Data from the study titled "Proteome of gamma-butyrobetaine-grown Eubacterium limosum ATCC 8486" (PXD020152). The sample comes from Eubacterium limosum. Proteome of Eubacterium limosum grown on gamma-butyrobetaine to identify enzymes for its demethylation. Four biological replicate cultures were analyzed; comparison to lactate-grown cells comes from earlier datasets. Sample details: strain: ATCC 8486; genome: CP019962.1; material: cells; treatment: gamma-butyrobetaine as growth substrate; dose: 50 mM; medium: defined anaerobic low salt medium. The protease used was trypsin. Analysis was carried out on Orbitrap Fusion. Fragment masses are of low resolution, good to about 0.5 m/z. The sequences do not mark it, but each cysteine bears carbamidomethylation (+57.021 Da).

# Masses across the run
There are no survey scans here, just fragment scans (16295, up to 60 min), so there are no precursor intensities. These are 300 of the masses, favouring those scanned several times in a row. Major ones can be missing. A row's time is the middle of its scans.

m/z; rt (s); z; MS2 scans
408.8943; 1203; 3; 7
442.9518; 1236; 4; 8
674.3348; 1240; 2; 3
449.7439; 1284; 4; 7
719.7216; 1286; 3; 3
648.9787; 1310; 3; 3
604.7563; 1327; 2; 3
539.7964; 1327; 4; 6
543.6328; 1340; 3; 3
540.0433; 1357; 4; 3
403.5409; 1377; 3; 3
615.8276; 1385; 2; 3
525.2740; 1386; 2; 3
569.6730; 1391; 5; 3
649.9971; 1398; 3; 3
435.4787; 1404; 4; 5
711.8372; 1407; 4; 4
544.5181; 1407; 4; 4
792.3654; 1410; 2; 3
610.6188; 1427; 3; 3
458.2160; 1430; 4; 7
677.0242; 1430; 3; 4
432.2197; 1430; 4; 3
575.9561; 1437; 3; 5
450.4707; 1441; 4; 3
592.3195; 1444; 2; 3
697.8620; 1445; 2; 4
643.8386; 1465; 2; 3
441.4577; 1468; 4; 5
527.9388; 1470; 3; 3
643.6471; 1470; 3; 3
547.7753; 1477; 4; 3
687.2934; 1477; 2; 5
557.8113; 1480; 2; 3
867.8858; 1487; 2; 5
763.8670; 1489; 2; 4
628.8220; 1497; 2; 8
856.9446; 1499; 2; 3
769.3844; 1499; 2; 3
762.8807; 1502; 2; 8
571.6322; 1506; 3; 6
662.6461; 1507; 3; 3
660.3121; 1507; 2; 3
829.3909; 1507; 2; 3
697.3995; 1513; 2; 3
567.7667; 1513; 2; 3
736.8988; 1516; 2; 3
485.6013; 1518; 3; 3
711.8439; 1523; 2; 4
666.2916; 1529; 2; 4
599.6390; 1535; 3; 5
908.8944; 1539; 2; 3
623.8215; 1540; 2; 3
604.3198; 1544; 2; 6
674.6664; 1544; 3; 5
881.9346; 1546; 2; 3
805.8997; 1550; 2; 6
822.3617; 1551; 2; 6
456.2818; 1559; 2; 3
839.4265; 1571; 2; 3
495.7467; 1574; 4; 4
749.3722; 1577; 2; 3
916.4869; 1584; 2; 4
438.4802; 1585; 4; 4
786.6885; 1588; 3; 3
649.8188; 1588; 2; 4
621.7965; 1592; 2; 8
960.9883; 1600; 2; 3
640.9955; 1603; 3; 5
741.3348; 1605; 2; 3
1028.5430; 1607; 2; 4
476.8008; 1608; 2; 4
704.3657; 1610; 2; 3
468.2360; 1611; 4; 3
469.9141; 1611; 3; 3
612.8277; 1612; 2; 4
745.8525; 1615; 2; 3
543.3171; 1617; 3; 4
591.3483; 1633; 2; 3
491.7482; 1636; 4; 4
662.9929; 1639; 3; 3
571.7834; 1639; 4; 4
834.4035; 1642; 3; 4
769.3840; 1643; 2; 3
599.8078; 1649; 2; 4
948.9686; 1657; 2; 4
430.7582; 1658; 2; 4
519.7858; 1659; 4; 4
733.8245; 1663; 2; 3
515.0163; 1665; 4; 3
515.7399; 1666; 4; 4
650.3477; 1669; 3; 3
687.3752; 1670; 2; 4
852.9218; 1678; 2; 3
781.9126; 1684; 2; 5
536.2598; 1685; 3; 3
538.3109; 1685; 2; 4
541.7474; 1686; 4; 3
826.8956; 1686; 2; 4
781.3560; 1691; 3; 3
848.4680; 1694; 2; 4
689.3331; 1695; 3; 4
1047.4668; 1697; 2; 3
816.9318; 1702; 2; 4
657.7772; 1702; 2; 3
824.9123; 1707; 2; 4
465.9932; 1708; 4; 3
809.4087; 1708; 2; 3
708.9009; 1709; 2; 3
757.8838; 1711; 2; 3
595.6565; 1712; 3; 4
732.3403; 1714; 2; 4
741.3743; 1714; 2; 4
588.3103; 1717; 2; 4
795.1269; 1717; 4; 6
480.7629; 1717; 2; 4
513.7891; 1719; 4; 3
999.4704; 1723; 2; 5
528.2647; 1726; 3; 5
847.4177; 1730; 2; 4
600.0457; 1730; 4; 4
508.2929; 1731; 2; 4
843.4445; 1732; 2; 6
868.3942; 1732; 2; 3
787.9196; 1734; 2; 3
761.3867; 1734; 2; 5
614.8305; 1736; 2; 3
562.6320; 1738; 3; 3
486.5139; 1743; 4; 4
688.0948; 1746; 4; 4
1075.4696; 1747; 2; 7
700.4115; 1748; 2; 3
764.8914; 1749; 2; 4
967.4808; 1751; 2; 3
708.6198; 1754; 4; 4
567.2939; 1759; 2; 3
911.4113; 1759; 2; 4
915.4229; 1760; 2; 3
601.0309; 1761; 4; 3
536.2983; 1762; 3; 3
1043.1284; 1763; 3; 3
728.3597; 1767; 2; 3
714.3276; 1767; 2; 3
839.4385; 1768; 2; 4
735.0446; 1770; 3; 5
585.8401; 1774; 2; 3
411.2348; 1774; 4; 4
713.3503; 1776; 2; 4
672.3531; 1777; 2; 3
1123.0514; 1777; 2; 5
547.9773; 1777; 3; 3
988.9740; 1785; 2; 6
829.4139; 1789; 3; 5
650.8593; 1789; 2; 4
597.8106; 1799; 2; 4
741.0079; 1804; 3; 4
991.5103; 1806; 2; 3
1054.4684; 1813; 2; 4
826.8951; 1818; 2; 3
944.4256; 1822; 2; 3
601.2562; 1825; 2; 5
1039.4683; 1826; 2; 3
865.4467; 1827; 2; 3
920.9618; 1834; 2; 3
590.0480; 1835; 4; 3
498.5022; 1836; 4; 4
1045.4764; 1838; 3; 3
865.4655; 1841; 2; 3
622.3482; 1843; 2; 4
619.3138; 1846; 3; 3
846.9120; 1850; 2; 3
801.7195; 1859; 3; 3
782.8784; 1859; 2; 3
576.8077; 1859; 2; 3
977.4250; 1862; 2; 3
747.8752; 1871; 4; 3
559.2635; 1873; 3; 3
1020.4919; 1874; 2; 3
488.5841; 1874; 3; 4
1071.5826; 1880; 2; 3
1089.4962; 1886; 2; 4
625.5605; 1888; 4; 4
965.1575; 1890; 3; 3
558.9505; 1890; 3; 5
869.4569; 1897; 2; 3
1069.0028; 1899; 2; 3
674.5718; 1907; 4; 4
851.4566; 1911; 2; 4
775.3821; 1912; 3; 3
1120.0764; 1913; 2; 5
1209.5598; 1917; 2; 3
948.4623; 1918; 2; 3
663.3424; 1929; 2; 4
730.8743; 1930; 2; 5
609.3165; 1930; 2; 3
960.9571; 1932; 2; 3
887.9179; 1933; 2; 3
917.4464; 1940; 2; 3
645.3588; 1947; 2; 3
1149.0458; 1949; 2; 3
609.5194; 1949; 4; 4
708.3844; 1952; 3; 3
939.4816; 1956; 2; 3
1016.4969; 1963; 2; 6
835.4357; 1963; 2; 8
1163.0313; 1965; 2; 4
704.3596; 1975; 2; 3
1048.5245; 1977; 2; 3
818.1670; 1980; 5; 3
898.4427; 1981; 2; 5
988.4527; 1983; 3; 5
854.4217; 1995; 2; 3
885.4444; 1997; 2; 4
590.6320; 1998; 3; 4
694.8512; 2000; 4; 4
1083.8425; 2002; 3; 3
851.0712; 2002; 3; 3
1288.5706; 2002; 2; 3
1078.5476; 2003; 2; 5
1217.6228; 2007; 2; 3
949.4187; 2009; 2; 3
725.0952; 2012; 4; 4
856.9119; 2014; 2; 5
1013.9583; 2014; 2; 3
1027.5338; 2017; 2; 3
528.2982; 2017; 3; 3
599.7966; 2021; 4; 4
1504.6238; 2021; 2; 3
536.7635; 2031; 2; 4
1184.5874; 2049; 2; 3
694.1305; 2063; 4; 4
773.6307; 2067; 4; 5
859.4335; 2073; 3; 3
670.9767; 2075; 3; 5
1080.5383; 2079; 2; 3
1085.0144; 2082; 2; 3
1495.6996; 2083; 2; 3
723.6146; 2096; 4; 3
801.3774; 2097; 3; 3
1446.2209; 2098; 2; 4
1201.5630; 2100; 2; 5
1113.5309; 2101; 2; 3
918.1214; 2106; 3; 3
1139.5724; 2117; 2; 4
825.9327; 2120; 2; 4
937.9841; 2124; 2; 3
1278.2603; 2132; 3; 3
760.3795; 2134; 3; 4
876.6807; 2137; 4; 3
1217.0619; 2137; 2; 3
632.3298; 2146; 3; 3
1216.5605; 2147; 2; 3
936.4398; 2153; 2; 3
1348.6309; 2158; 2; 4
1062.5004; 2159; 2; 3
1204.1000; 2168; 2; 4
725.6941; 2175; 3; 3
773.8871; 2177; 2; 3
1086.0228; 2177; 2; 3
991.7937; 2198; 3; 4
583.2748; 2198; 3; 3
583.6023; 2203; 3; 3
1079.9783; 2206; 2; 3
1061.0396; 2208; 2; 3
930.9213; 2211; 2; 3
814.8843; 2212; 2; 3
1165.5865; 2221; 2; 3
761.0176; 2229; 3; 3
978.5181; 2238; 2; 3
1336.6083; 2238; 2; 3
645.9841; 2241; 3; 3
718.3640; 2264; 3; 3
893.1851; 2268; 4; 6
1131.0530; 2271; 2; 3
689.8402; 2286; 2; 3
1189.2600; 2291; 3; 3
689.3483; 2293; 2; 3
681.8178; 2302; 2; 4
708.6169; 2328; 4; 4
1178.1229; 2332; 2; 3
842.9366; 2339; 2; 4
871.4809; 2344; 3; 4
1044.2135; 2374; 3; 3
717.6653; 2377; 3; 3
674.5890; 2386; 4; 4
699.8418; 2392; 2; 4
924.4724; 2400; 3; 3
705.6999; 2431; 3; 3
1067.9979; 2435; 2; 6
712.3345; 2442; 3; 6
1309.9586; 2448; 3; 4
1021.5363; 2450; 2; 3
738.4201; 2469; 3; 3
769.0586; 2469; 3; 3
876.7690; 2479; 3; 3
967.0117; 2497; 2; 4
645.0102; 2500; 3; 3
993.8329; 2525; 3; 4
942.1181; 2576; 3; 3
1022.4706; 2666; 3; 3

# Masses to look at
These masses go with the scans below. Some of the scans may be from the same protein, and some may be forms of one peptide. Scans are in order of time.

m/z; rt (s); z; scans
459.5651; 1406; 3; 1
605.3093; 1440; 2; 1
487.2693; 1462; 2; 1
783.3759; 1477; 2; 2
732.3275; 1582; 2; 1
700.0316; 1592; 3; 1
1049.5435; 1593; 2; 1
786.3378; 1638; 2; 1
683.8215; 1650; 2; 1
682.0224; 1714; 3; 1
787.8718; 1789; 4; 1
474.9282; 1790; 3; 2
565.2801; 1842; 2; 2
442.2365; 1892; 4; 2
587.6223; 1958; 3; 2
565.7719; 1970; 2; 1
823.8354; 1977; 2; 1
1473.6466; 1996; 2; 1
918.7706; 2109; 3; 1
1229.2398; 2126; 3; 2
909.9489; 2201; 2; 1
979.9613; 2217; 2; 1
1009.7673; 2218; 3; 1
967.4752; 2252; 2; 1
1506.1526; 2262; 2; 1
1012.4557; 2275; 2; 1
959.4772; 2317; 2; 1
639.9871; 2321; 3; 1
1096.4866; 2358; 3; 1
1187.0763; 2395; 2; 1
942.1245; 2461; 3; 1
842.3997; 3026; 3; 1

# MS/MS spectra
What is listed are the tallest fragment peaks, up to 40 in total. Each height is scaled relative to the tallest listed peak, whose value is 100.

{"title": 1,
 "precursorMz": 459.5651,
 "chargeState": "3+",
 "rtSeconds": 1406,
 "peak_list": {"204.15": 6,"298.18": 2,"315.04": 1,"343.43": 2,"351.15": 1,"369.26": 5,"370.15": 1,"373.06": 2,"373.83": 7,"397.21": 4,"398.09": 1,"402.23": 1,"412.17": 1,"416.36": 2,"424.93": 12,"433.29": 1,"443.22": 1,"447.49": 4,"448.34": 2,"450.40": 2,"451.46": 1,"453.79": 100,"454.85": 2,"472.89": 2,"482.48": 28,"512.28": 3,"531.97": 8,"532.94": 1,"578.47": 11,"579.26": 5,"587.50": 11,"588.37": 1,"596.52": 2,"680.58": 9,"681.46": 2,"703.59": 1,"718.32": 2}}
Peak annotations: y2 = 204.15; b3-NH3 = 298.18; b4-NH3 = 397.21; b4-NH3 isotope = 398.09; y7^2 = 424.93; p-H2O^3 = 453.79; y8^2 = 482.48; b5-NH3 = 512.28; y9^2 = 531.97; b10-H2O^2 = 578.47; b10^2 or y10-H2O^2 = 587.50; y10^2 = 596.52
Best hit: QGEVDYLRPDGK
Chance of being right: 0.99
Source protein: S-adenosylmethionine synthase (metK, A0AAC9QVN8)

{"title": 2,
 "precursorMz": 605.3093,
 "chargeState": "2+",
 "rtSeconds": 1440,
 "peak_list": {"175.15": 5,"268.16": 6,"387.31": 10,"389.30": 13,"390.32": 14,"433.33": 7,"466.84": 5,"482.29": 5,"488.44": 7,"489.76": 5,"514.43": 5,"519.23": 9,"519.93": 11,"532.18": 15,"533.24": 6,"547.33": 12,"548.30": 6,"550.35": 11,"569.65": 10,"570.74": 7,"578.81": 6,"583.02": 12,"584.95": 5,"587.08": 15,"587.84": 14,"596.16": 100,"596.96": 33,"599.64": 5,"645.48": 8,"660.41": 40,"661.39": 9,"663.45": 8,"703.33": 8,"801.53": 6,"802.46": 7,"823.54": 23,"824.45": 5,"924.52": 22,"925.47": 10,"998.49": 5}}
Peak annotations: b3-H2O = 268.16; b4 = 387.31; y4 = 433.33; y9^2 = 519.23; y5 = 547.33; y5 isotope = 548.30; b5 = 550.35; p-H2O^2 = 596.16; b6-H2O = 645.48; y6 = 660.41; y6 isotope = 661.39; b6 = 663.45; y7 = 823.54; y7 isotope = 824.45; y8 = 924.52; y8 isotope = 925.47
Best hit: ATLTYINNDGK
Chance of being right: 0.99
Source protein: Chitobiase/beta-hexosaminidase C-terminal domain-containing protein (B2M23_13975, A0AAC9QVM3)

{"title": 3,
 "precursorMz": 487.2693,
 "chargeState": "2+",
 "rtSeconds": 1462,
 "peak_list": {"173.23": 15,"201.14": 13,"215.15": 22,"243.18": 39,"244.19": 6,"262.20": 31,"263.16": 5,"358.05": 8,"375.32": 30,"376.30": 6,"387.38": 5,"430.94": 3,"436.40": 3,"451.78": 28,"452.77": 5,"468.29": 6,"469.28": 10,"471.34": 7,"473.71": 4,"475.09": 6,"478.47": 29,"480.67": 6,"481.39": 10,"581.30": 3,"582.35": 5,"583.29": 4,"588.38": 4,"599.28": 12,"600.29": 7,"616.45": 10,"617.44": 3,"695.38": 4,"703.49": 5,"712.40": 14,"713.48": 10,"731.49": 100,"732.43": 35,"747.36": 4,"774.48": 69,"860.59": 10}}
Peak annotations: a2 = 215.15; b2 = 243.18; y2 = 262.20; y3 = 375.32; y3 isotope = 376.30; y7^2 = 430.94; b4-H2O = 468.29; b4-NH3 = 469.28; y4-NH3 = 471.34; p-H2O^2 = 478.47; b5-H2O = 581.30; b5-NH3 = 582.35; b5 = 599.28; y5 = 616.45; y5 isotope = 617.44; b6-NH3 = 695.38; b6 = 712.40; y6 = 731.49; y6 isotope = 732.43; y7 = 860.59
Best hit: LEDQLISR
Chance of being right: 0.99
Source protein: Fructose-1,6-bisphosphatase class 3 (fbp, A0AAC9W1U4)

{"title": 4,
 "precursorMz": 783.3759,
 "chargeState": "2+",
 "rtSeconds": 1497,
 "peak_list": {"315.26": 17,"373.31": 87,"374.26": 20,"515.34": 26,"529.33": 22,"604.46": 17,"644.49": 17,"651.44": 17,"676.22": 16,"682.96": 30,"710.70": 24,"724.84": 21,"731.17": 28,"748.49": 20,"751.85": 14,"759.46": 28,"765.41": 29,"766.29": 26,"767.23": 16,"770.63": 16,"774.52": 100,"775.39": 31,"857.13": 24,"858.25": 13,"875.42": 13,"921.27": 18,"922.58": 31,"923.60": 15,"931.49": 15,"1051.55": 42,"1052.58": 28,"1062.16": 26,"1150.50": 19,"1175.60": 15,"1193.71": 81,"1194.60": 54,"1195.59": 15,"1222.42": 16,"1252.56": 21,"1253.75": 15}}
Peak annotations: b3 = 315.26; y3 = 373.31; y3 isotope = 374.26; b5 = 515.34; y5 = 529.33; y6 or b6 = 644.49; y12^2 = 676.22; y7 = 759.46; p-H2O^2 = 774.52; y8 = 922.58; y8 isotope = 923.60; y9 = 1051.55; y9 isotope = 1052.58; y10 = 1150.50; b11-H2O = 1175.60; b11 = 1193.71; b11 isotope = 1194.60
Best hit: SQVTVEYN(deam)DGVPTR
Chance of being right: 0.95
Source protein: S-adenosylmethionine synthase (metK, A0AAC9QVN8)

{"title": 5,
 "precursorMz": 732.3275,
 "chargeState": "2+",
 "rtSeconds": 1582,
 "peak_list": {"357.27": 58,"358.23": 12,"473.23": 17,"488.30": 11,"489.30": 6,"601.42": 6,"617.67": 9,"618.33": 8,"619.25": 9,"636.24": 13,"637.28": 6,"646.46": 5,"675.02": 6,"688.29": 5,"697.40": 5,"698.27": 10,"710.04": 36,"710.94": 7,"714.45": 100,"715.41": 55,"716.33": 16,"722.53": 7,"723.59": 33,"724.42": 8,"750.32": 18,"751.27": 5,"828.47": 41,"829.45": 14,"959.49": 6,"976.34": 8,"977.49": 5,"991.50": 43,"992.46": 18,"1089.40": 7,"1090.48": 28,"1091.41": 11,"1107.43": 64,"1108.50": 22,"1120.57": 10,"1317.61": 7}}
Peak annotations: y3 = 357.27; y3 isotope = 358.23; b5 = 473.23; y4 = 488.30; y10^2 = 617.67; b6-NH3 = 619.25; b6 = 636.24; b6 isotope = 637.28; y11^2 = 646.46; y12^2 = 675.02; y6-NH3 = 697.40; y6 = 714.45; y6 isotope = 715.41; p-H2O^2 = 723.59; b7 = 750.32; b7 isotope = 751.27; y7 = 828.47; y7 isotope = 829.45; b9-NH3 = 959.49; b9 = 976.34; b9 isotope = 977.49; y8 = 991.50; y8 isotope = 992.46; b10-H2O = 1089.40; b10-NH3 = 1090.48; b10-NH3 isotope = 1091.41; b10 = 1107.43; b10 isotope = 1108.50; y9 = 1120.57; b12 = 1317.61
Best hit: DGGNEYNPEMPLK
Chance of being right: 0.99
Source protein: Chitobiase/beta-hexosaminidase C-terminal domain-containing protein (B2M23_13975, A0AAC9QVM3)

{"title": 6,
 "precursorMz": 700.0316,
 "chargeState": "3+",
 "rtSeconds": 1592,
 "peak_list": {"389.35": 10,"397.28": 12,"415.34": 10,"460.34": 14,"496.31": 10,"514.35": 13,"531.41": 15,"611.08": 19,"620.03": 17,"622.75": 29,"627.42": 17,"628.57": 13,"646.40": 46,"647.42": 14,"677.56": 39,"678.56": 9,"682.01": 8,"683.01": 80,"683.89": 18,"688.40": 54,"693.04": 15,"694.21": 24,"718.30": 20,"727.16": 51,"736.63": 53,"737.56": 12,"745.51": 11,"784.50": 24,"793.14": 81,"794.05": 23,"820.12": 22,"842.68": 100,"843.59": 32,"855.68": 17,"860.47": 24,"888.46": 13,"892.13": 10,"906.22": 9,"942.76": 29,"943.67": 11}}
Peak annotations: y3 = 389.35; b4-H2O = 397.28; b4 = 415.34; y4 = 460.34; b5-H2O = 496.31; b5 = 514.35; y5 = 531.41; b12^2 = 620.03; b6 = 627.42; y6 = 646.40; y6 isotope = 647.42; b13^2 = 677.56; y13^2 = 693.04; p-H2O^3 = 694.21; b14^2 = 727.16; y14^2 = 736.63; y7 = 745.51; y15^2 = 793.14; b16^2 = 820.12; y16^2 = 842.68; b17^2 = 855.68; y8 = 860.47; y17^2 = 892.13; b18^2 = 906.22; y18^2 = 942.76
Best hit: VDTVVISTQHSADVDAATIR
Chance of being right: 0.99
Source protein: S-adenosylmethionine synthase (metK, A0AAC9QVN8)

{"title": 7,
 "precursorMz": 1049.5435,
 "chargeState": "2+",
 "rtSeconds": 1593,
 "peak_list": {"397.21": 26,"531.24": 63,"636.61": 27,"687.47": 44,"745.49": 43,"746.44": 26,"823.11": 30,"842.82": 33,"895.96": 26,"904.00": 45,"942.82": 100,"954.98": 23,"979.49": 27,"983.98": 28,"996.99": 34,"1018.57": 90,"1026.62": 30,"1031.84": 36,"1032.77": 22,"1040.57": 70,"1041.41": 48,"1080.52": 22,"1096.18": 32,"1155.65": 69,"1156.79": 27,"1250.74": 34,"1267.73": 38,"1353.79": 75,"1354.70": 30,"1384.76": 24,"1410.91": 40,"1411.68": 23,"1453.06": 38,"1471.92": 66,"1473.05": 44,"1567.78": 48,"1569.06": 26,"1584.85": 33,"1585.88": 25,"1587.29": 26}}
Same neutral mass as scan 6, at another charge and at about the same time. The peaks in common include scan 6's y5, y7, y16^2 and y18^2.
Peak annotations: b4-H2O = 397.21; y5 = 531.24; y7 = 745.49; y7 isotope = 746.44; y16^2 = 842.82; y18^2 = 942.82; y10 = 1018.57; p-H2O^2 = 1040.57; b10 = 1080.52; y11 = 1155.65; y11 isotope = 1156.79; b13 = 1353.79; b13 isotope = 1354.70; y13 = 1384.76; y14 = 1471.92; y14 isotope = 1473.05; b15 = 1567.78; y15 = 1584.85; y15 isotope = 1585.88
Best hit: VDTVVISTQHSADVDAATIR
Chance of being right: 0.99
Source protein: S-adenosylmethionine synthase (metK, A0AAC9QVN8)

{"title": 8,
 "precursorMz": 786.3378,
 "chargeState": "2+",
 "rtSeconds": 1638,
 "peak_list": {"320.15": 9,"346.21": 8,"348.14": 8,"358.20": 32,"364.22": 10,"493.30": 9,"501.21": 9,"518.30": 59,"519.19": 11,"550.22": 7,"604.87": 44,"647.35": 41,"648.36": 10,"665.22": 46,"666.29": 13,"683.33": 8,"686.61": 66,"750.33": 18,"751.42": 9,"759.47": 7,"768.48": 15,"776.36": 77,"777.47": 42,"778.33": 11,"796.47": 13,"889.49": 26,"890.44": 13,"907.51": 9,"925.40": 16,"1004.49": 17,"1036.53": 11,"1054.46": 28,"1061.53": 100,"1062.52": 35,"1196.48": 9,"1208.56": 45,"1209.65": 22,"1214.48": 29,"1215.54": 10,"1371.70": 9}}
Peak annotations: b3-H2O = 346.21; y3 = 358.20; b3 = 364.22; b4-H2O = 493.30; y4-NH3 = 501.21; y4 = 518.30; y4 isotope = 519.19; b5-H2O = 550.22; y10^2 = 604.87; y5 = 647.35; y5 isotope = 648.36; b6-H2O = 665.22; b6-H2O isotope = 666.29; b6 = 683.33; y11^2 = 686.61; y6-NH3 = 759.47; y6 = 776.36; b7 = 796.47; y7 = 889.49; y7 isotope = 890.44; b8-H2O = 907.51; b8 = 925.40; y8 = 1004.49; b9-H2O = 1036.53; b9 = 1054.46; y9 = 1061.53; y9 isotope = 1062.52; b10-H2O = 1196.48; y10 = 1208.56; y10 isotope = 1209.65; b10 = 1214.48; b10 isotope = 1215.54; y11 = 1371.70
Best hit: EAYFGDIEECPNK
Chance of being right: 0.99
Source protein: Fructose-1,6-bisphosphatase class 3 (fbp, A0AAC9W1U4)

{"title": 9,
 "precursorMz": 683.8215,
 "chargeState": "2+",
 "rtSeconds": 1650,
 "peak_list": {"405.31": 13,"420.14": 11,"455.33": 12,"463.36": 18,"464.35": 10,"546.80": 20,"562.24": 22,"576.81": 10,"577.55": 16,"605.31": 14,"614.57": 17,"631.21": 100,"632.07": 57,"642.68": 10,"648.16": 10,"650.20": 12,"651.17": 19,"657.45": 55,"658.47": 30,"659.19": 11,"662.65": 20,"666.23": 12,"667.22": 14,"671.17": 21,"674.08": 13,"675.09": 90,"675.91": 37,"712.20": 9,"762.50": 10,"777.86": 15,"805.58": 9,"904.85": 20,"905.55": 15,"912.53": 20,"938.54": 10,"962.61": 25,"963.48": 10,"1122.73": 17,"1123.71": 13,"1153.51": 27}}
Peak annotations: b3 = 405.31; y4 = 463.36; y5 or y10^2 = 562.24; b5 = 605.31; p-H2O^2 = 675.09; y7 = 762.50; b7 = 805.58; y9 = 962.61; y9 isotope = 963.48; y10 = 1122.73; y10 isotope = 1123.71
Best hit: MLCAESLVDSNK
Chance of being right: 0.99
Source protein: Replicative DNA helicase (B2M23_03050, A0AAC9QRT5)

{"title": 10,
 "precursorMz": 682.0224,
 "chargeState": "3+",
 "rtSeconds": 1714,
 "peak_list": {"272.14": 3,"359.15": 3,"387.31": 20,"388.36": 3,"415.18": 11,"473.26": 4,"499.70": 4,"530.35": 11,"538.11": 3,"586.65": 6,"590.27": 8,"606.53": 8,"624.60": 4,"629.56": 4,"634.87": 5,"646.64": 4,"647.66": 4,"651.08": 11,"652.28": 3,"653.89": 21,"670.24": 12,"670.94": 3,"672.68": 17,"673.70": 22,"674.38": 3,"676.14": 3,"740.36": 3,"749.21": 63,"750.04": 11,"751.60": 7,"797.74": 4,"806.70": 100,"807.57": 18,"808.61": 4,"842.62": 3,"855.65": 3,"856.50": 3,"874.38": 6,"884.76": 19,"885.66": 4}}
Peak annotations: b4-H2O = 415.18; b5-H2O = 530.35; y12^2 = 651.08; y14^2 = 749.21; y7 = 751.60; y15^2 = 806.70; y17^2 = 884.76
Best hit: EFGVDPVEGHLIN(deam)GHVPVK
Chance of being right: 0.65
Source protein: Fructose-1,6-bisphosphatase class 3 (fbp, A0AAC9W1U4), if the peptide is right

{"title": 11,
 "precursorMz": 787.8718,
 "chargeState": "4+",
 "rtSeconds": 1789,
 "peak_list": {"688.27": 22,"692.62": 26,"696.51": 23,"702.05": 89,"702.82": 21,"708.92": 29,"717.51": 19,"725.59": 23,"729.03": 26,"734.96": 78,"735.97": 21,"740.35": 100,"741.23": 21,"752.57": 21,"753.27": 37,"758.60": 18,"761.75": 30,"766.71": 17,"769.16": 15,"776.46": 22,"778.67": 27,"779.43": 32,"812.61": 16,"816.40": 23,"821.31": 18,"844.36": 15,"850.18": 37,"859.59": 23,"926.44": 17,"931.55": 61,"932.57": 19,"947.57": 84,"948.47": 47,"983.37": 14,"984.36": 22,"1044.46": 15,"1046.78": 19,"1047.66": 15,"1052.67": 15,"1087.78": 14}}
Peak annotations: y7 = 688.27; b18^3 = 702.05; b19^3 = 734.96; y20^3 = 740.35; y14^2 = 758.60; y21^3 or b20^3 = 778.67; y8 or b7 = 816.40; y23^3 = 850.18; b16^2 = 926.44; b8 = 931.55; b8 isotope = 932.57; y9 = 947.57; y9 isotope = 948.47; b17^2 = 983.37; b9 = 1044.46
Best hit: STEHFLTDIHGEHEAFNHVMQNASGAIR
Chance of being right: 0.90
Source protein: Fructose-1,6-bisphosphatase class 3 (fbp, A0AAC9W1U4)

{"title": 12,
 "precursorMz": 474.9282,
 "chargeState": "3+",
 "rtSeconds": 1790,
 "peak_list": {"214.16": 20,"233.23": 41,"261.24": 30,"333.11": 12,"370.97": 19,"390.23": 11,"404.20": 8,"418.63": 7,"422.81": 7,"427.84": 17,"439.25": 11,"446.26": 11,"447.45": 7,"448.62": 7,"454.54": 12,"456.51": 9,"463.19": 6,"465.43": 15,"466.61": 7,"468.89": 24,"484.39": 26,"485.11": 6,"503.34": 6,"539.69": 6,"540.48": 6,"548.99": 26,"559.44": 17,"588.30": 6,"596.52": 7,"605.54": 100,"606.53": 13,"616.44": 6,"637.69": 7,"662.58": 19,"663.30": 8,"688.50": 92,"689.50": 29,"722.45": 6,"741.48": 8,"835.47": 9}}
Peak annotations: no assignments
Best hit: unknown

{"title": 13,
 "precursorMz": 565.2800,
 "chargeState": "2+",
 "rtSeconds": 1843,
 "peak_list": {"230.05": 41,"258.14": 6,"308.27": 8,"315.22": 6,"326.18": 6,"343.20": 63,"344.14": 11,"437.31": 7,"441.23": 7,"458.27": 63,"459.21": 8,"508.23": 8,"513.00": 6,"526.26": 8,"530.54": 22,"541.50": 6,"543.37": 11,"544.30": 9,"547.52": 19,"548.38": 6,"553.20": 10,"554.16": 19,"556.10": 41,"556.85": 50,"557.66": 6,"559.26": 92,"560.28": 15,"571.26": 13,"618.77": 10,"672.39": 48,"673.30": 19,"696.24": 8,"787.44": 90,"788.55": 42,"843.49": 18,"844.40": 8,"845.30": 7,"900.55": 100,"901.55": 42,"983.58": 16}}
Peak annotations: b2 = 230.05; y2-H2O = 258.14; a3 = 315.22; b3-NH3 = 326.18; b3 = 343.20; b4-NH3 = 441.23; b4 = 458.27; b4 isotope = 459.21; y8^2 = 508.23; a5 = 543.37; b5-H2O = 553.20; p-H2O^2 = 556.10; y4 = 559.26; y4 isotope = 560.28; b5 = 571.26; y5 = 672.39; y5 isotope = 673.30; y6 = 787.44; y6 isotope = 788.55; y7 = 900.55; y7 isotope = 901.55; b8 = 983.58
Best hit: NDLDLPWEK
Chance of being right: 0.99
Source protein: S-adenosylmethionine synthase (metK, A0AAC9QVN8)

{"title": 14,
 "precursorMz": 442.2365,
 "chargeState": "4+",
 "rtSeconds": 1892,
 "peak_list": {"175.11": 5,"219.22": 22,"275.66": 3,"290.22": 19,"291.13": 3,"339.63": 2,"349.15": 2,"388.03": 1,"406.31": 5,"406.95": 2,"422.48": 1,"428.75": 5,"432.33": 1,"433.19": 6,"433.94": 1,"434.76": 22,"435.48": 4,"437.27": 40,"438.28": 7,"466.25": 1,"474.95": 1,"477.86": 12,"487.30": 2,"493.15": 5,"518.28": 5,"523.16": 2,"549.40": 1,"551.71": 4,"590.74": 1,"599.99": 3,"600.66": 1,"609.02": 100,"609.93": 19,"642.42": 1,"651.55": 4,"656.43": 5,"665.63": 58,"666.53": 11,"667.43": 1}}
Peak annotations: y1 = 175.11; y3^2 = 219.22; y2 = 290.22; y3 = 437.27; y3 isotope = 438.28; b11^2 = 609.02; b12-H2O^2 = 656.43; b12^2 = 665.63
Best hit: LTTDHLHIIGDIFDR
Chance of being right: 0.99
Source protein: Fructose-1,6-bisphosphatase class 3 (fbp, A0AAC9W1U4)

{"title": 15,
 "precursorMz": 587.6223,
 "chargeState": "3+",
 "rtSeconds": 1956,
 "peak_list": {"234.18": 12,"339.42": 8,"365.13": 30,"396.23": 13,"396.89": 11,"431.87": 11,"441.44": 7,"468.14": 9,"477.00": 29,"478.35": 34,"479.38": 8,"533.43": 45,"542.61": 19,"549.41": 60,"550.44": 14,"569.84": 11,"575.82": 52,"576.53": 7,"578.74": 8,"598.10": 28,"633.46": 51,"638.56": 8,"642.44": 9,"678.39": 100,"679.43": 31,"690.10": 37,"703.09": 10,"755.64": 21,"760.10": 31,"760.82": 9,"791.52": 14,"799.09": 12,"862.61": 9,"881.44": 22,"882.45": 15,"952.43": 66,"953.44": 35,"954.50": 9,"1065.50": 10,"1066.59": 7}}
Peak annotations: y2 = 234.18; y3 = 365.13; y7^2 = 396.23; y8^2 = 431.87; b7-H2O^2 = 441.44; b8-H2O^2 = 477.00; y4 = 478.35; y4 isotope = 479.38; b9-H2O^2 = 533.43; b9^2 = 542.61; y5 = 549.41; y5 isotope = 550.44; y10^2 = 569.84; b11-H2O^2 = 633.46; y11^2 = 638.56; b11^2 = 642.44; y6 = 678.39; y6 isotope = 679.43; b12-H2O^2 = 690.10; y12^2 = 703.09; b13-H2O^2 = 755.64; y13^2 = 760.10; y7 = 791.52; b14-H2O^2 = 799.09; y8 = 862.61; b7-H2O = 881.44; b7-H2O isotope = 882.45; b8-H2O = 952.43; b8-H2O isotope = 953.44; b9-H2O = 1065.50; b9-H2O isotope = 1066.59
Best hit: EINEHFEALEAIMSK
Chance of being right: 0.99
Source protein: Uncharacterized protein (B2M23_14905, A0AAC9W3J8)

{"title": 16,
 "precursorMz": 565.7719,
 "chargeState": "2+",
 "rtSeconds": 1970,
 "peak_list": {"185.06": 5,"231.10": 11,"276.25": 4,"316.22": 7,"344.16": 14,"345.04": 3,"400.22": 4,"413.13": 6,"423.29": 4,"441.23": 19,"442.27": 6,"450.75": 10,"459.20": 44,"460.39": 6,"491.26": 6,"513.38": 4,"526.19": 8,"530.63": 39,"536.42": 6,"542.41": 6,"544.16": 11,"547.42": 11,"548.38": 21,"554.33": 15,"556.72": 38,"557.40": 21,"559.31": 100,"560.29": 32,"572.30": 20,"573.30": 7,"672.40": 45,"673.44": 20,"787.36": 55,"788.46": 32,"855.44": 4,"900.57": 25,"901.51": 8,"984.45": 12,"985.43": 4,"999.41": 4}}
Against scan 13, the neutral mass is about 0.98 Da heavier. Recurring here: that scan's y4, y5, y6 and y7.
Peak annotations: b2 = 231.10; y2 = 276.25; a3 = 316.22; b3 = 344.16; b4-H2O = 441.23; b4-H2O isotope = 442.27; y7^2 = 450.75; b4 = 459.20; b4 isotope = 460.39; y4-NH3 = 542.41; b5-H2O = 554.33; p-H2O^2 = 556.72; y4 = 559.31; y4 isotope = 560.29; b5 = 572.30; b5 isotope = 573.30; y5 = 672.40; y5 isotope = 673.44; y6 = 787.36; y6 isotope = 788.46; b7 = 855.44; y7 = 900.57; y7 isotope = 901.51; b8 = 984.45; b8 isotope = 985.43
Best hit: N(deam)DLDLPWEK
Chance of being right: 0.98
Source protein: S-adenosylmethionine synthase (metK, A0AAC9QVN8)

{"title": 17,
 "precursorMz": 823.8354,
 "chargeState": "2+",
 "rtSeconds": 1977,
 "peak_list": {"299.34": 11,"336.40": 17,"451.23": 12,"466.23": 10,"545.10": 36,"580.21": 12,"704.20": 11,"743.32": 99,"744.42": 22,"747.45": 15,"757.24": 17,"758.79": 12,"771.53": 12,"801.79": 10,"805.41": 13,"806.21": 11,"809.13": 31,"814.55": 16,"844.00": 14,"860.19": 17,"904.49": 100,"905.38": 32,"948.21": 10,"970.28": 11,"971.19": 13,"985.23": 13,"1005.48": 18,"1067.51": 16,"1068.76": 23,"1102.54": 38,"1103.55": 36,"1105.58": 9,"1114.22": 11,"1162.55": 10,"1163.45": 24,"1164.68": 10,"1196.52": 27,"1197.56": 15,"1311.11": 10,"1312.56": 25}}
Peak annotations: y4 = 451.23; b5 = 545.10; y5 = 580.21; y6 = 743.32; y6 isotope = 744.42; b7 = 757.24; b8 = 904.49; b8 isotope = 905.38; y8 = 1005.48; b9 = 1067.51; y9 = 1102.54; b10 = 1196.52; b10 isotope = 1197.56
Best hit: FNDPAPDFYEDPGY
Chance of being right: 0.99
Source protein: Replicative DNA helicase (B2M23_03050, A0AAC9QRT5)

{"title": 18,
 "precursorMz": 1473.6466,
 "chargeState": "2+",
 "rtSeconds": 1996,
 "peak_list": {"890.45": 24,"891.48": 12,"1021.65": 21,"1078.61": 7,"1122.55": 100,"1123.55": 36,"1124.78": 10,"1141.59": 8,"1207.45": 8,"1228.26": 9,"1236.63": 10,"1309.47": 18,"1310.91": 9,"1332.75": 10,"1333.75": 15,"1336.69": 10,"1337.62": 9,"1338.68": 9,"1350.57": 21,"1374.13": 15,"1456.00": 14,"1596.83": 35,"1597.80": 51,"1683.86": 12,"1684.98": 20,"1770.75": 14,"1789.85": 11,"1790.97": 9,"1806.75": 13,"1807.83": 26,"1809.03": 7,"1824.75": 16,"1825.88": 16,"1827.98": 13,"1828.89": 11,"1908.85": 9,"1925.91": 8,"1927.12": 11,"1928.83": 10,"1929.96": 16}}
Peak annotations: y8 = 890.45; y8 isotope = 891.48; y9 = 1021.65; y10 = 1122.55; y10 isotope = 1123.55; y12 = 1336.69; y12 isotope = 1337.62; b13 = 1350.57; y14 = 1596.83; y15 = 1683.86; y16 = 1770.75; b17-H2O = 1806.75; b17-NH3 = 1807.83; b17 = 1824.75; b17 isotope = 1825.88; y17 = 1827.98; y17 isotope = 1828.89; b18-NH3 = 1908.85; b18 = 1925.91; y18 = 1928.83
Best hit: SLEWQN(deam)GSDTGSSPYTITMSSDEDPLK
Chance of being right: 0.70
Next best: SLEWQ(deam)NGSDTGSSPYTITMSSDEDPLK (confidence 0.05)
The peaks do not settle the modification site.
Source protein: Chitobiase/beta-hexosaminidase C-terminal domain-containing protein (B2M23_13975, A0AAC9QVM3), if the peptide is right

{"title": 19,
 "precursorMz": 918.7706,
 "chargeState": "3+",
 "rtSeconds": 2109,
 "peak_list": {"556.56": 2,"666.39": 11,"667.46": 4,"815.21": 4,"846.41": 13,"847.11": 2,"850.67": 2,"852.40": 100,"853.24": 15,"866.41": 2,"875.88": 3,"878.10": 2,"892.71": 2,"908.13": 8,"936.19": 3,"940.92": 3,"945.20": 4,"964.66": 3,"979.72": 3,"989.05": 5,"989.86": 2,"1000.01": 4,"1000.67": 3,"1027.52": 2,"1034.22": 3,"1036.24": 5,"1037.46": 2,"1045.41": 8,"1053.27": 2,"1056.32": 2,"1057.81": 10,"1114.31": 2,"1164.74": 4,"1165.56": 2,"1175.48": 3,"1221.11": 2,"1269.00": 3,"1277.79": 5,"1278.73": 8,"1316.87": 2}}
Peak annotations: y5 = 666.39; y5 isotope = 667.46; y13^2 = 815.21; y22-H2O^3 or y22-NH3^3 = 846.41; y14^2 = 850.67; y22^3 = 852.40; y7 = 866.41; y15^2 = 908.13; b17^2 = 945.20; y16^2 = 964.66; y17^2 = 1000.01; b19^2 = 1045.41; y18^2 = 1057.81; y20^2 = 1164.74; y22^2 = 1277.79
Best hit: LSPETLDALN(deam)AFHDESFSIPYCVK
Chance of being right: 0.75
Source protein: Uncharacterized protein (B2M23_14905, A0AAC9W3J8), if the peptide is right

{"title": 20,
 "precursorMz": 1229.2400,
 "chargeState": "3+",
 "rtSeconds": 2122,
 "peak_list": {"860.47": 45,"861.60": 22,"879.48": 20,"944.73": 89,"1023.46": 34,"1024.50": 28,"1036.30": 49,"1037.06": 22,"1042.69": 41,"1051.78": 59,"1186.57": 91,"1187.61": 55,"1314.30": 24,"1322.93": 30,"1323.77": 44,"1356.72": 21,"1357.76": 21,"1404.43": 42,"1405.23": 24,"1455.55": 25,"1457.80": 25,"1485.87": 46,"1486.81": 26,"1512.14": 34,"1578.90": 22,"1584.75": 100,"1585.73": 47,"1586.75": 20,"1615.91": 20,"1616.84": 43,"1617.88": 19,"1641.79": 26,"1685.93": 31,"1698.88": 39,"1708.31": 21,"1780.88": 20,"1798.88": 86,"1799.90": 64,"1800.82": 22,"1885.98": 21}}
Peak annotations: y8 = 860.47; y8 isotope = 861.60; b8 = 879.48; y18^2 = 944.73; y9 = 1023.46; b19^2 = 1036.30; b9 or y20-H2O^2 = 1042.69; y20^2 = 1051.78; y10 = 1186.57; y10 isotope = 1187.61; y25^2 = 1322.93; b12 = 1356.72; b12 isotope = 1357.76; y26^2 = 1404.43; b27-H2O^2 = 1455.55; y13 = 1457.80; y27^2 or b13 = 1485.87; y29^2 = 1578.90; b14 = 1584.75; b14 isotope = 1585.73; y15 = 1615.91; b15 = 1685.93; b32-H2O^2 = 1698.88; b16-H2O = 1780.88; b16 = 1798.88; b16 isotope = 1799.90; b17 = 1885.98
Best hit: ISLESGEYYGEQEVTLSNAGTGTIYYTLDGSDPR
Chance of being right: 0.90
Source protein: Chitobiase/beta-hexosaminidase C-terminal domain-containing protein (B2M23_13975, A0AAC9QVM3)

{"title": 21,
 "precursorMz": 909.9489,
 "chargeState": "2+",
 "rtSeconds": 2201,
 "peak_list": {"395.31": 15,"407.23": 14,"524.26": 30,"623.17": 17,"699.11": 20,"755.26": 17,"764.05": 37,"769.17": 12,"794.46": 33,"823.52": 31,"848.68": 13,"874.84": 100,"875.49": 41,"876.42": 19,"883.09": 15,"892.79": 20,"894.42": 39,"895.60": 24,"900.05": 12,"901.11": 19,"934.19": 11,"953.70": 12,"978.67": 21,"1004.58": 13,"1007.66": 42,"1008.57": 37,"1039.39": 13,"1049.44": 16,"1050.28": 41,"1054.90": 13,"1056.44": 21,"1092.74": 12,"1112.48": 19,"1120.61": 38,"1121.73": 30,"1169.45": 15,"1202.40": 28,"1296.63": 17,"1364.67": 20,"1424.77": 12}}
Peak annotations: y3 = 395.31; y4 = 524.26; y5 = 623.17; b5 = 699.11; y13^2 = 764.05; b6-H2O = 794.46; y7 = 823.52; y8 = 894.42; y8 isotope = 895.60; p-H2O^2 = 901.11; y9 = 1007.66; y10 = 1120.61; y10 isotope = 1121.73; b12 = 1424.77
Best hit: EYYN(deam)QIIASLVEYGR
Chance of being right: 0.65
Next best: EYYNQ(deam)IIASLVEYGR (confidence 0.35)
The peaks do not settle the modification site.
Source protein: Fructose-1,6-bisphosphatase class 3 (fbp, A0AAC9W1U4)

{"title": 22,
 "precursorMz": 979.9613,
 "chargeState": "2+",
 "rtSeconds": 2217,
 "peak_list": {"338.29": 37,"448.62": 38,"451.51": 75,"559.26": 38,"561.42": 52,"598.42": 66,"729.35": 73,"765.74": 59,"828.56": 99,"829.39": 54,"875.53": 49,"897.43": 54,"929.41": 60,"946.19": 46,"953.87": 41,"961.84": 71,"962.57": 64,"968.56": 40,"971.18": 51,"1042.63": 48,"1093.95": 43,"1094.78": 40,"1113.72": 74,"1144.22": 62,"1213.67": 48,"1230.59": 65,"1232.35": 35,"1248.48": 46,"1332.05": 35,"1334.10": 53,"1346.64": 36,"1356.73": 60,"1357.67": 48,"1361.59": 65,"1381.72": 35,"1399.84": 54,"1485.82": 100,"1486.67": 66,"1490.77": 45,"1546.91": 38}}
Peak annotations: y2 = 338.29; y4 = 598.42; y5 = 729.35; y6 = 828.56; y6 isotope = 829.39; p-H2O^2 = 971.18; y8 = 1042.63; y9 = 1113.72; b12 = 1230.59; y11 = 1356.73; y11 isotope = 1357.67; b13 = 1361.59; y12 = 1485.82; y12 isotope = 1486.67; b14-H2O = 1490.77
Best hit: ESGSIEQDADVVMFLYR
Chance of being right: 0.99
Source protein: Replicative DNA helicase (B2M23_03050, A0AAC9QRT5)

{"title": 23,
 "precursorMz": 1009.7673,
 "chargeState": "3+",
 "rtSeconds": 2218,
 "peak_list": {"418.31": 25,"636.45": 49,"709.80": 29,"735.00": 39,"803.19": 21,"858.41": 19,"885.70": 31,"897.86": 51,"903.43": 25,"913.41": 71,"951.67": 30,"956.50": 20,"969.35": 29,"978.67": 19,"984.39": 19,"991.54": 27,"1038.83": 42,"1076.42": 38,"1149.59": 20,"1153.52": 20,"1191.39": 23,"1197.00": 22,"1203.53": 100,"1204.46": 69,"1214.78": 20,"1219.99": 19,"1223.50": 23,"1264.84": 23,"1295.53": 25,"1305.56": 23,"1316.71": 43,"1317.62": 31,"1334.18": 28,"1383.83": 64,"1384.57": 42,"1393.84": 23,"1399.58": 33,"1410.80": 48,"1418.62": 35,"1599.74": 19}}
Peak annotations: y4 = 418.31; y6 = 636.45; y17^2 = 913.41; y9 = 951.67; y10 or b18^2 = 1038.83; y11-NH3 = 1149.59; b21^2 = 1197.00; b10 = 1203.53; b10 isotope = 1204.46; b22-H2O^2 = 1223.50; y12 = 1295.53; b23^2 = 1305.56; b11 = 1316.71; b11 isotope = 1317.62; b24^2 = 1334.18; b25^2 = 1383.83; y13 = 1410.80; b14-H2O = 1599.74
Best hit: YGFDCETCAVLTSIDEQSSDIAM(ox)GVDK
Chance of being right: 0.90
Source protein: S-adenosylmethionine synthase (metK, A0AAC9QVN8)

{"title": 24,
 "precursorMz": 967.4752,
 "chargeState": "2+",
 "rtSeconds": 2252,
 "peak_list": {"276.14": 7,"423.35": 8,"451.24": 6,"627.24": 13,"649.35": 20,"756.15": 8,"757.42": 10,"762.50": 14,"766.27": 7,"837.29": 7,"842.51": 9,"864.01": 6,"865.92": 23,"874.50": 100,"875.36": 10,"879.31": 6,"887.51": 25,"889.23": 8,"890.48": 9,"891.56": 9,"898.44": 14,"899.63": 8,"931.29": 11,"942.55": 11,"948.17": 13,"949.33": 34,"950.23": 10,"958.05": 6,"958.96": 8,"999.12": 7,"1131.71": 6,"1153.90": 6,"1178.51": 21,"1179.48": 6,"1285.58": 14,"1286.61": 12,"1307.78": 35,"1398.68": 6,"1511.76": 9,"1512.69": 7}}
Peak annotations: y2 = 276.14; y3 = 423.35; b6 = 627.24; y5 = 649.35; y6 = 762.50; y15^2 or y7-NH3 = 874.50; y7 = 891.56; y10 = 1178.51; y10 isotope = 1179.48; b12 = 1285.58; b12 isotope = 1286.61; y11 = 1307.78; b13 = 1398.68; b14 = 1511.76; b14 isotope = 1512.69
Best hit: VSPDDIETDAEILLM(ox)TR
Chance of being right: 0.99
Source protein: Fructose-1,6-bisphosphatase class 3 (fbp, A0AAC9W1U4)

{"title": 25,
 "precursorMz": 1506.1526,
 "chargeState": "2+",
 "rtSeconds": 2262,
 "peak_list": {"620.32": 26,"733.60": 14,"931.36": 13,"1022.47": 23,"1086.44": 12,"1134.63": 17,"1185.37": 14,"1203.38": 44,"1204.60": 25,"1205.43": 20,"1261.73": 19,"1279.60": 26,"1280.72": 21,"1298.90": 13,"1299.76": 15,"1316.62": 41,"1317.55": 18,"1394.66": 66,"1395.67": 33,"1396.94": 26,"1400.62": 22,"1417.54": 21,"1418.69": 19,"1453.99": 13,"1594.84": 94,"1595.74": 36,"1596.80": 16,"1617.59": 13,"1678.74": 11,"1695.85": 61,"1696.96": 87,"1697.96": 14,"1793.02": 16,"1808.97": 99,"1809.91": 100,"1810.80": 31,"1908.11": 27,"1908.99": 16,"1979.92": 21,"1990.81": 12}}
Against scan 23, the neutral mass is about 15.99 Da lighter. The peaks in common include scan 23's b10 and b11. Moved by the same mass: that scan's y6 to 620.32, y12 to 1279.60, y13 to 1394.66.
Peak annotations: y6 = 620.32; y7 = 733.60; y10 = 1022.47; b9-H2O = 1086.44; b10-H2O or y22^2 = 1185.37; b10 = 1203.38; y12-H2O = 1261.73; y12 = 1279.60; y12 isotope = 1280.72; b11 = 1316.62; b11 isotope = 1317.55; y13 = 1394.66; y13 isotope = 1395.67; b12-NH3 = 1400.62; b12 = 1417.54; b12 isotope = 1418.69; y15 = 1594.84; y15 isotope = 1595.74; b14 = 1617.59; y16-NH3 = 1678.74; y16 = 1695.85; y17 = 1808.97; y17 isotope = 1809.91; y18 = 1908.11; y18 isotope = 1908.99
Best hit: YGFDCETCAVLTSIDEQSSDIAMGVDK
Chance of being right: 0.90
Source protein: S-adenosylmethionine synthase (metK, A0AAC9QVN8)

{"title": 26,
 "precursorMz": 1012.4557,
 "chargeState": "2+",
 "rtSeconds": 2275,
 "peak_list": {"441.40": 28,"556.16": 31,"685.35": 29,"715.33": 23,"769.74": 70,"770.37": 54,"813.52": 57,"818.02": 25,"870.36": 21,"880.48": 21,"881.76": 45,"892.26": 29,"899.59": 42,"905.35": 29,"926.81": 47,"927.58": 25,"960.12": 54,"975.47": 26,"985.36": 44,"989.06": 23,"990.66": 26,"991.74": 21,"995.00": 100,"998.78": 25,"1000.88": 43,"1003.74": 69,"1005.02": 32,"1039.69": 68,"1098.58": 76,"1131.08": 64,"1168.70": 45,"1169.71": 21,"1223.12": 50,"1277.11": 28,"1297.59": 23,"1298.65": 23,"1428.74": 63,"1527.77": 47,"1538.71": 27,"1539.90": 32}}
Peak annotations: y3 = 441.40; y4 = 556.16; y5 = 685.35; y6 = 813.52; y14^2 = 881.76; y7 = 926.81; b8 = 985.36; p-H2O^2 = 1003.74; y8 = 1039.69; b9 = 1098.58; y9 = 1168.70; y9 isotope = 1169.71; y10 = 1297.59; y10 isotope = 1298.65; y11 = 1428.74; y12 = 1527.77
Best hit: DFAYVMEELLQEDEHR
Chance of being right: 0.99
Source protein: Fructose-1,6-bisphosphatase class 3 (fbp, A0AAC9W1U4)

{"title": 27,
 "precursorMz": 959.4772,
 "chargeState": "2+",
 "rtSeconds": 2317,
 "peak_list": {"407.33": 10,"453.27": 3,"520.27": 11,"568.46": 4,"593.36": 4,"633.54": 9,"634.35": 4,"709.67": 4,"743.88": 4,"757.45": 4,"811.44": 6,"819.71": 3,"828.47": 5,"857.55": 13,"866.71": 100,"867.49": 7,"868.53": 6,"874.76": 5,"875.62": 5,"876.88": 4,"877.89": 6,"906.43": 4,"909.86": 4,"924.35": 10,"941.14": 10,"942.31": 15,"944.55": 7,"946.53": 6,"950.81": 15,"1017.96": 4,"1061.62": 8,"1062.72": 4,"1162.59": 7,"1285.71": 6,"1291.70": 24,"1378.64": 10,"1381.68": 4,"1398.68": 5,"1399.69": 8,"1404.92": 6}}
Against scan 24, this peptide measures about 16.00 Da lighter. The peaks in common include that scan's b12 and b13. Shifted by that mass: that scan's y3 to 407.33, y5 to 633.54, y7 to 875.62, y10 to 1162.59, y11 to 1291.70.
Peak annotations: y3 = 407.33; y4 = 520.27; y5 = 633.54; y5 isotope = 634.35; b8 or y7-H2O = 857.55; y15^2 = 866.71; y7 = 875.62; a9 = 944.55; y8 = 946.53; p-H2O^2 = 950.81; y9 = 1061.62; y9 isotope = 1062.72; y10 = 1162.59; b12 = 1285.71; y11 = 1291.70; b13 = 1398.68; y12 = 1404.92
Best hit: VSPDDIETDAEILLMTR
Chance of being right: 0.99
Source protein: Fructose-1,6-bisphosphatase class 3 (fbp, A0AAC9W1U4)

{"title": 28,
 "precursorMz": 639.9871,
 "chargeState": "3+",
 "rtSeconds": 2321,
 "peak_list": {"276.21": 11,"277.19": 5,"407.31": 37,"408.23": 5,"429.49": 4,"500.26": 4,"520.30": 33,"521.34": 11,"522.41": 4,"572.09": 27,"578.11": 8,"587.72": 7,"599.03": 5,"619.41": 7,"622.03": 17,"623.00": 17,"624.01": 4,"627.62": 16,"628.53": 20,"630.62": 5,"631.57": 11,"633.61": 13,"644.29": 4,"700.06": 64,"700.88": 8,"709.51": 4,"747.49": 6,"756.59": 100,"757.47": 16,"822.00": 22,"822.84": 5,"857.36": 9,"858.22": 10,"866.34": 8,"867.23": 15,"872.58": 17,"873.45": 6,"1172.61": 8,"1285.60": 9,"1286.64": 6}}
Same neutral mass as scan 27, in a different charge state and at about the same time. Recurring here: scan 27's b12, y3, y4, y5 and y15^2.
Peak annotations: y2 = 276.21; y3 = 407.31; y3 isotope = 408.23; y4 = 520.30; y4 isotope = 521.34; b11-H2O^2 = 578.11; b6 = 627.62; y5 = 633.61; b13^2 = 700.06; b14-H2O^2 = 747.49; b14^2 or b7 = 756.59; b15^2 = 822.00; b8 = 857.36; y15^2 = 866.34; b16^2 = 872.58; b11 = 1172.61; b12 = 1285.60; b12 isotope = 1286.64
Best hit: VSPDDIETDAEILLMTR
Chance of being right: 0.99
Source protein: Fructose-1,6-bisphosphatase class 3 (fbp, A0AAC9W1U4)

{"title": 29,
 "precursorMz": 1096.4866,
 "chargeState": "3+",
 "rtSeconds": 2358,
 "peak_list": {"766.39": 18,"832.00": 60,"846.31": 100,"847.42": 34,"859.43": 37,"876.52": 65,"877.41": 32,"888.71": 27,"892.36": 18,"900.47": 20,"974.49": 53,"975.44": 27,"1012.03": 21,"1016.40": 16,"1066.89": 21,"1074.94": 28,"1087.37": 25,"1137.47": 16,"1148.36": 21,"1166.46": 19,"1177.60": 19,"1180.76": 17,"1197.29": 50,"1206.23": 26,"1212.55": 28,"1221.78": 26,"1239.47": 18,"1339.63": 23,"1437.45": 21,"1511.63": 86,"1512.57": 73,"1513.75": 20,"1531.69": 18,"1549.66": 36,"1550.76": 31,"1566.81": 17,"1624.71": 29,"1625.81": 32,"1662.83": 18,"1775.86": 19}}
Peak annotations: b14-H2O^2 = 766.39; b15^2 = 832.00; y7 = 846.31; y7 isotope = 847.42; b8-NH3 = 859.43; b8 = 876.52; b8 isotope = 877.41; b16^2 = 888.71; y8 or b18^2 = 974.49; y9 = 1137.47; b10 = 1177.60; b22-H2O^2 or b22-NH3^2 = 1212.55; y11 = 1339.63; y13 = 1511.63; y13 isotope = 1512.57; b14-H2O = 1531.69; b14 = 1549.66; b14 isotope = 1550.76; y14 = 1624.71; y14 isotope = 1625.81; b15 = 1662.83; b16 = 1775.86
Best hit: YDIDANAIWDDGSLIIN(deam)GTTYQPVDEEEE isolated at M+1
Chance of being right: 0.85
Source protein: Chitobiase/beta-hexosaminidase C-terminal domain-containing protein (B2M23_13975, A0AAC9QVM3)

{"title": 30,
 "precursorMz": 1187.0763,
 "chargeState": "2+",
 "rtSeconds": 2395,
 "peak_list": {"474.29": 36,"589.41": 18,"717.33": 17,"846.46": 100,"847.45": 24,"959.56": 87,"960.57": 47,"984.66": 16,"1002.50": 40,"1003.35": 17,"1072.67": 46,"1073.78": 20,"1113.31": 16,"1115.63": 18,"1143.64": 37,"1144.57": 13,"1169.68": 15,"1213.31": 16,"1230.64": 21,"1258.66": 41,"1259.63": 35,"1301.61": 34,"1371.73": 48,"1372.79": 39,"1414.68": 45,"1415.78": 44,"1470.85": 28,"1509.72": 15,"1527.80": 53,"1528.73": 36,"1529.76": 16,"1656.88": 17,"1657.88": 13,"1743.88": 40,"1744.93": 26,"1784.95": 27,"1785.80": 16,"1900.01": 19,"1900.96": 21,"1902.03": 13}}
Peak annotations: y4 = 474.29; y5 = 589.41; b6 or y6 = 717.33; y7 = 846.46; y7 isotope = 847.45; y8 = 959.56; y8 isotope = 960.57; b9 = 1002.50; b9 isotope = 1003.35; y9 = 1072.67; y9 isotope = 1073.78; b10 = 1115.63; y10 = 1143.64; y10 isotope = 1144.57; b11 = 1230.64; y11 = 1258.66; y11 isotope = 1259.63; b12 = 1301.61; y12 = 1371.73; y12 isotope = 1372.79; b13 = 1414.68; b13 isotope = 1415.78; y13 = 1470.85; b14-H2O = 1509.72; b14 = 1527.80; b14 isotope = 1528.73; y15 or b15 = 1656.88; y16 = 1743.88; y16 isotope = 1744.93; b16 = 1784.95; b16 isotope = 1785.80; b17 = 1900.01; b17 isotope = 1900.96
Best hit: ICDQISDAVLDAIIEQDPMAR
Chance of being right: 0.99
Source protein: S-adenosylmethionine synthase (metK, A0AAC9QVN8)

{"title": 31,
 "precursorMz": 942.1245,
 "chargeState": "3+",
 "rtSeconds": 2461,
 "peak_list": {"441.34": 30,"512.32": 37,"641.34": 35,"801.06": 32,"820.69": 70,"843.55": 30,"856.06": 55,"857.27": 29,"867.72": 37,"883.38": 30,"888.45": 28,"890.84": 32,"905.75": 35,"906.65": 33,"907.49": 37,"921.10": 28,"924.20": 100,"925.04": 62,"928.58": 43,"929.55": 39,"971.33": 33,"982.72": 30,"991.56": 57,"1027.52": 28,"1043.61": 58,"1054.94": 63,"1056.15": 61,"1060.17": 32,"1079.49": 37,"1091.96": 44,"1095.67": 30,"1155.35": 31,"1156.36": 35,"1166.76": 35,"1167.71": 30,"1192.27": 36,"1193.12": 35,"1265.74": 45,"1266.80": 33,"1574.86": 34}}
Peak annotations: no assignments
Best hit: unknown

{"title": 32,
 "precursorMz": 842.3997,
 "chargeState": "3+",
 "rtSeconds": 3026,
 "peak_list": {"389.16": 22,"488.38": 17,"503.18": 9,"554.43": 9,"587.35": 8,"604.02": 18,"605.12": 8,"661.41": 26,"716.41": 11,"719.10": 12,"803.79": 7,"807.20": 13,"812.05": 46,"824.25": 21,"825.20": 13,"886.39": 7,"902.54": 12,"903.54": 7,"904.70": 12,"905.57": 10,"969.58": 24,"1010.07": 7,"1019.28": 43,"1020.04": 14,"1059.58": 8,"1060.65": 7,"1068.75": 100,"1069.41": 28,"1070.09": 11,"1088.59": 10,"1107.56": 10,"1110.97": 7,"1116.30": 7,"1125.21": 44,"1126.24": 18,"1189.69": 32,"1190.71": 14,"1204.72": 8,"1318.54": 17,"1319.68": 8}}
Peak annotations: no assignments
Best hit: no reliable match

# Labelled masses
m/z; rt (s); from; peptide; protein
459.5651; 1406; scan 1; QGEVDYLRPDGK; metK
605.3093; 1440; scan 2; ATLTYINNDGK; Chitobiase/beta-hexosaminidase C-terminal domain-containing protein (A0AAC9QVM3)
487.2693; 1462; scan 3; LEDQLISR; fbp
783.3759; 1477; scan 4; SQVTVEYN(deam)DGVPTR; metK
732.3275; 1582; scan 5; DGGNEYNPEMPLK; Chitobiase/beta-hexosaminidase C-terminal domain-containing protein (A0AAC9QVM3)
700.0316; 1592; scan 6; VDTVVISTQHSADVDAATIR; metK
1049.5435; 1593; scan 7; VDTVVISTQHSADVDAATIR; metK
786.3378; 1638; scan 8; EAYFGDIEECPNK; fbp
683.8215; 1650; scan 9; MLCAESLVDSNK; Replicative DNA helicase (A0AAC9QRT5)
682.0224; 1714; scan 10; EFGVDPVEGHLIN(deam)GHVPVK (uncertain); fbp, if the peptide is right
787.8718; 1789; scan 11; STEHFLTDIHGEHEAFNHVMQNASGAIR; fbp
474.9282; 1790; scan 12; no label; -
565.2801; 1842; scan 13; NDLDLPWEK; metK
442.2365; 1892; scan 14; LTTDHLHIIGDIFDR; fbp
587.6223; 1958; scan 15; EINEHFEALEAIMSK; Uncharacterized protein (A0AAC9W3J8)
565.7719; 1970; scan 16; N(deam)DLDLPWEK; metK
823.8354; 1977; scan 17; FNDPAPDFYEDPGY; Replicative DNA helicase (A0AAC9QRT5)
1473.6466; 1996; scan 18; SLEWQN(deam)GSDTGSSPYTITMSSDEDPLK (uncertain); Chitobiase/beta-hexosaminidase C-terminal domain-containing protein (A0AAC9QVM3), if the peptide is right
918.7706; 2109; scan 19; LSPETLDALN(deam)AFHDESFSIPYCVK (uncertain); Uncharacterized protein (A0AAC9W3J8), if the peptide is right
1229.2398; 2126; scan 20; ISLESGEYYGEQEVTLSNAGTGTIYYTLDGSDPR; Chitobiase/beta-hexosaminidase C-terminal domain-containing protein (A0AAC9QVM3)
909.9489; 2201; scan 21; EYYN(deam)QIIASLVEYGR (site uncertain); fbp
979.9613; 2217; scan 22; ESGSIEQDADVVMFLYR; Replicative DNA helicase (A0AAC9QRT5)
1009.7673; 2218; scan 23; YGFDCETCAVLTSIDEQSSDIAM(ox)GVDK; metK
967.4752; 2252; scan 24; VSPDDIETDAEILLM(ox)TR; fbp
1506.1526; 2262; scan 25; YGFDCETCAVLTSIDEQSSDIAMGVDK; metK
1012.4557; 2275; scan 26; DFAYVMEELLQEDEHR; fbp
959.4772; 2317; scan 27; VSPDDIETDAEILLMTR; fbp
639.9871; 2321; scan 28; VSPDDIETDAEILLMTR; fbp
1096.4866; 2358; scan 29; YDIDANAIWDDGSLIIN(deam)GTTYQPVDEEEE isolated at M+1; Chitobiase/beta-hexosaminidase C-terminal domain-containing protein (A0AAC9QVM3)
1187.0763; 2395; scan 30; ICDQISDAVLDAIIEQDPMAR; metK
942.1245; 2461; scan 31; no label; -
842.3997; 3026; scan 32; no label; -

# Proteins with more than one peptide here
- Scans 1, 4, 6, 7, 13, 16, 23, 25 and 30: 6 peptides of S-adenosylmethionine synthase (metK, A0AAC9QVN8). These scans cover residues 19-39, 83-109, 165-210 and 374-382 of its 393 residues.
- Scans 2, 5, 20 and 29: 4 peptides of Chitobiase/beta-hexosaminidase C-terminal domain-containing protein (B2M23_13975, A0AAC9QVM3). These scans cover residues 31-77, 168-178 and 182-210 of its 210 residues. Scan 18 may belong here too.
- Scans 3, 8, 11, 14, 21, 24, 26, 27 and 28: 7 peptides of Fructose-1,6-bisphosphatase class 3 (fbp, A0AAC9W1U4). These scans cover residues 45-72, 148-163, 168-182, 197-211, 297-313, 325-332 and 460-472 of its 662 residues. Scan 10 may belong here too.
- Scans 9, 17 and 22: 3 peptides of Replicative DNA helicase (B2M23_03050, A0AAC9QRT5). These scans cover residues 248-259, 378-394 and 433-446 of its 446 residues.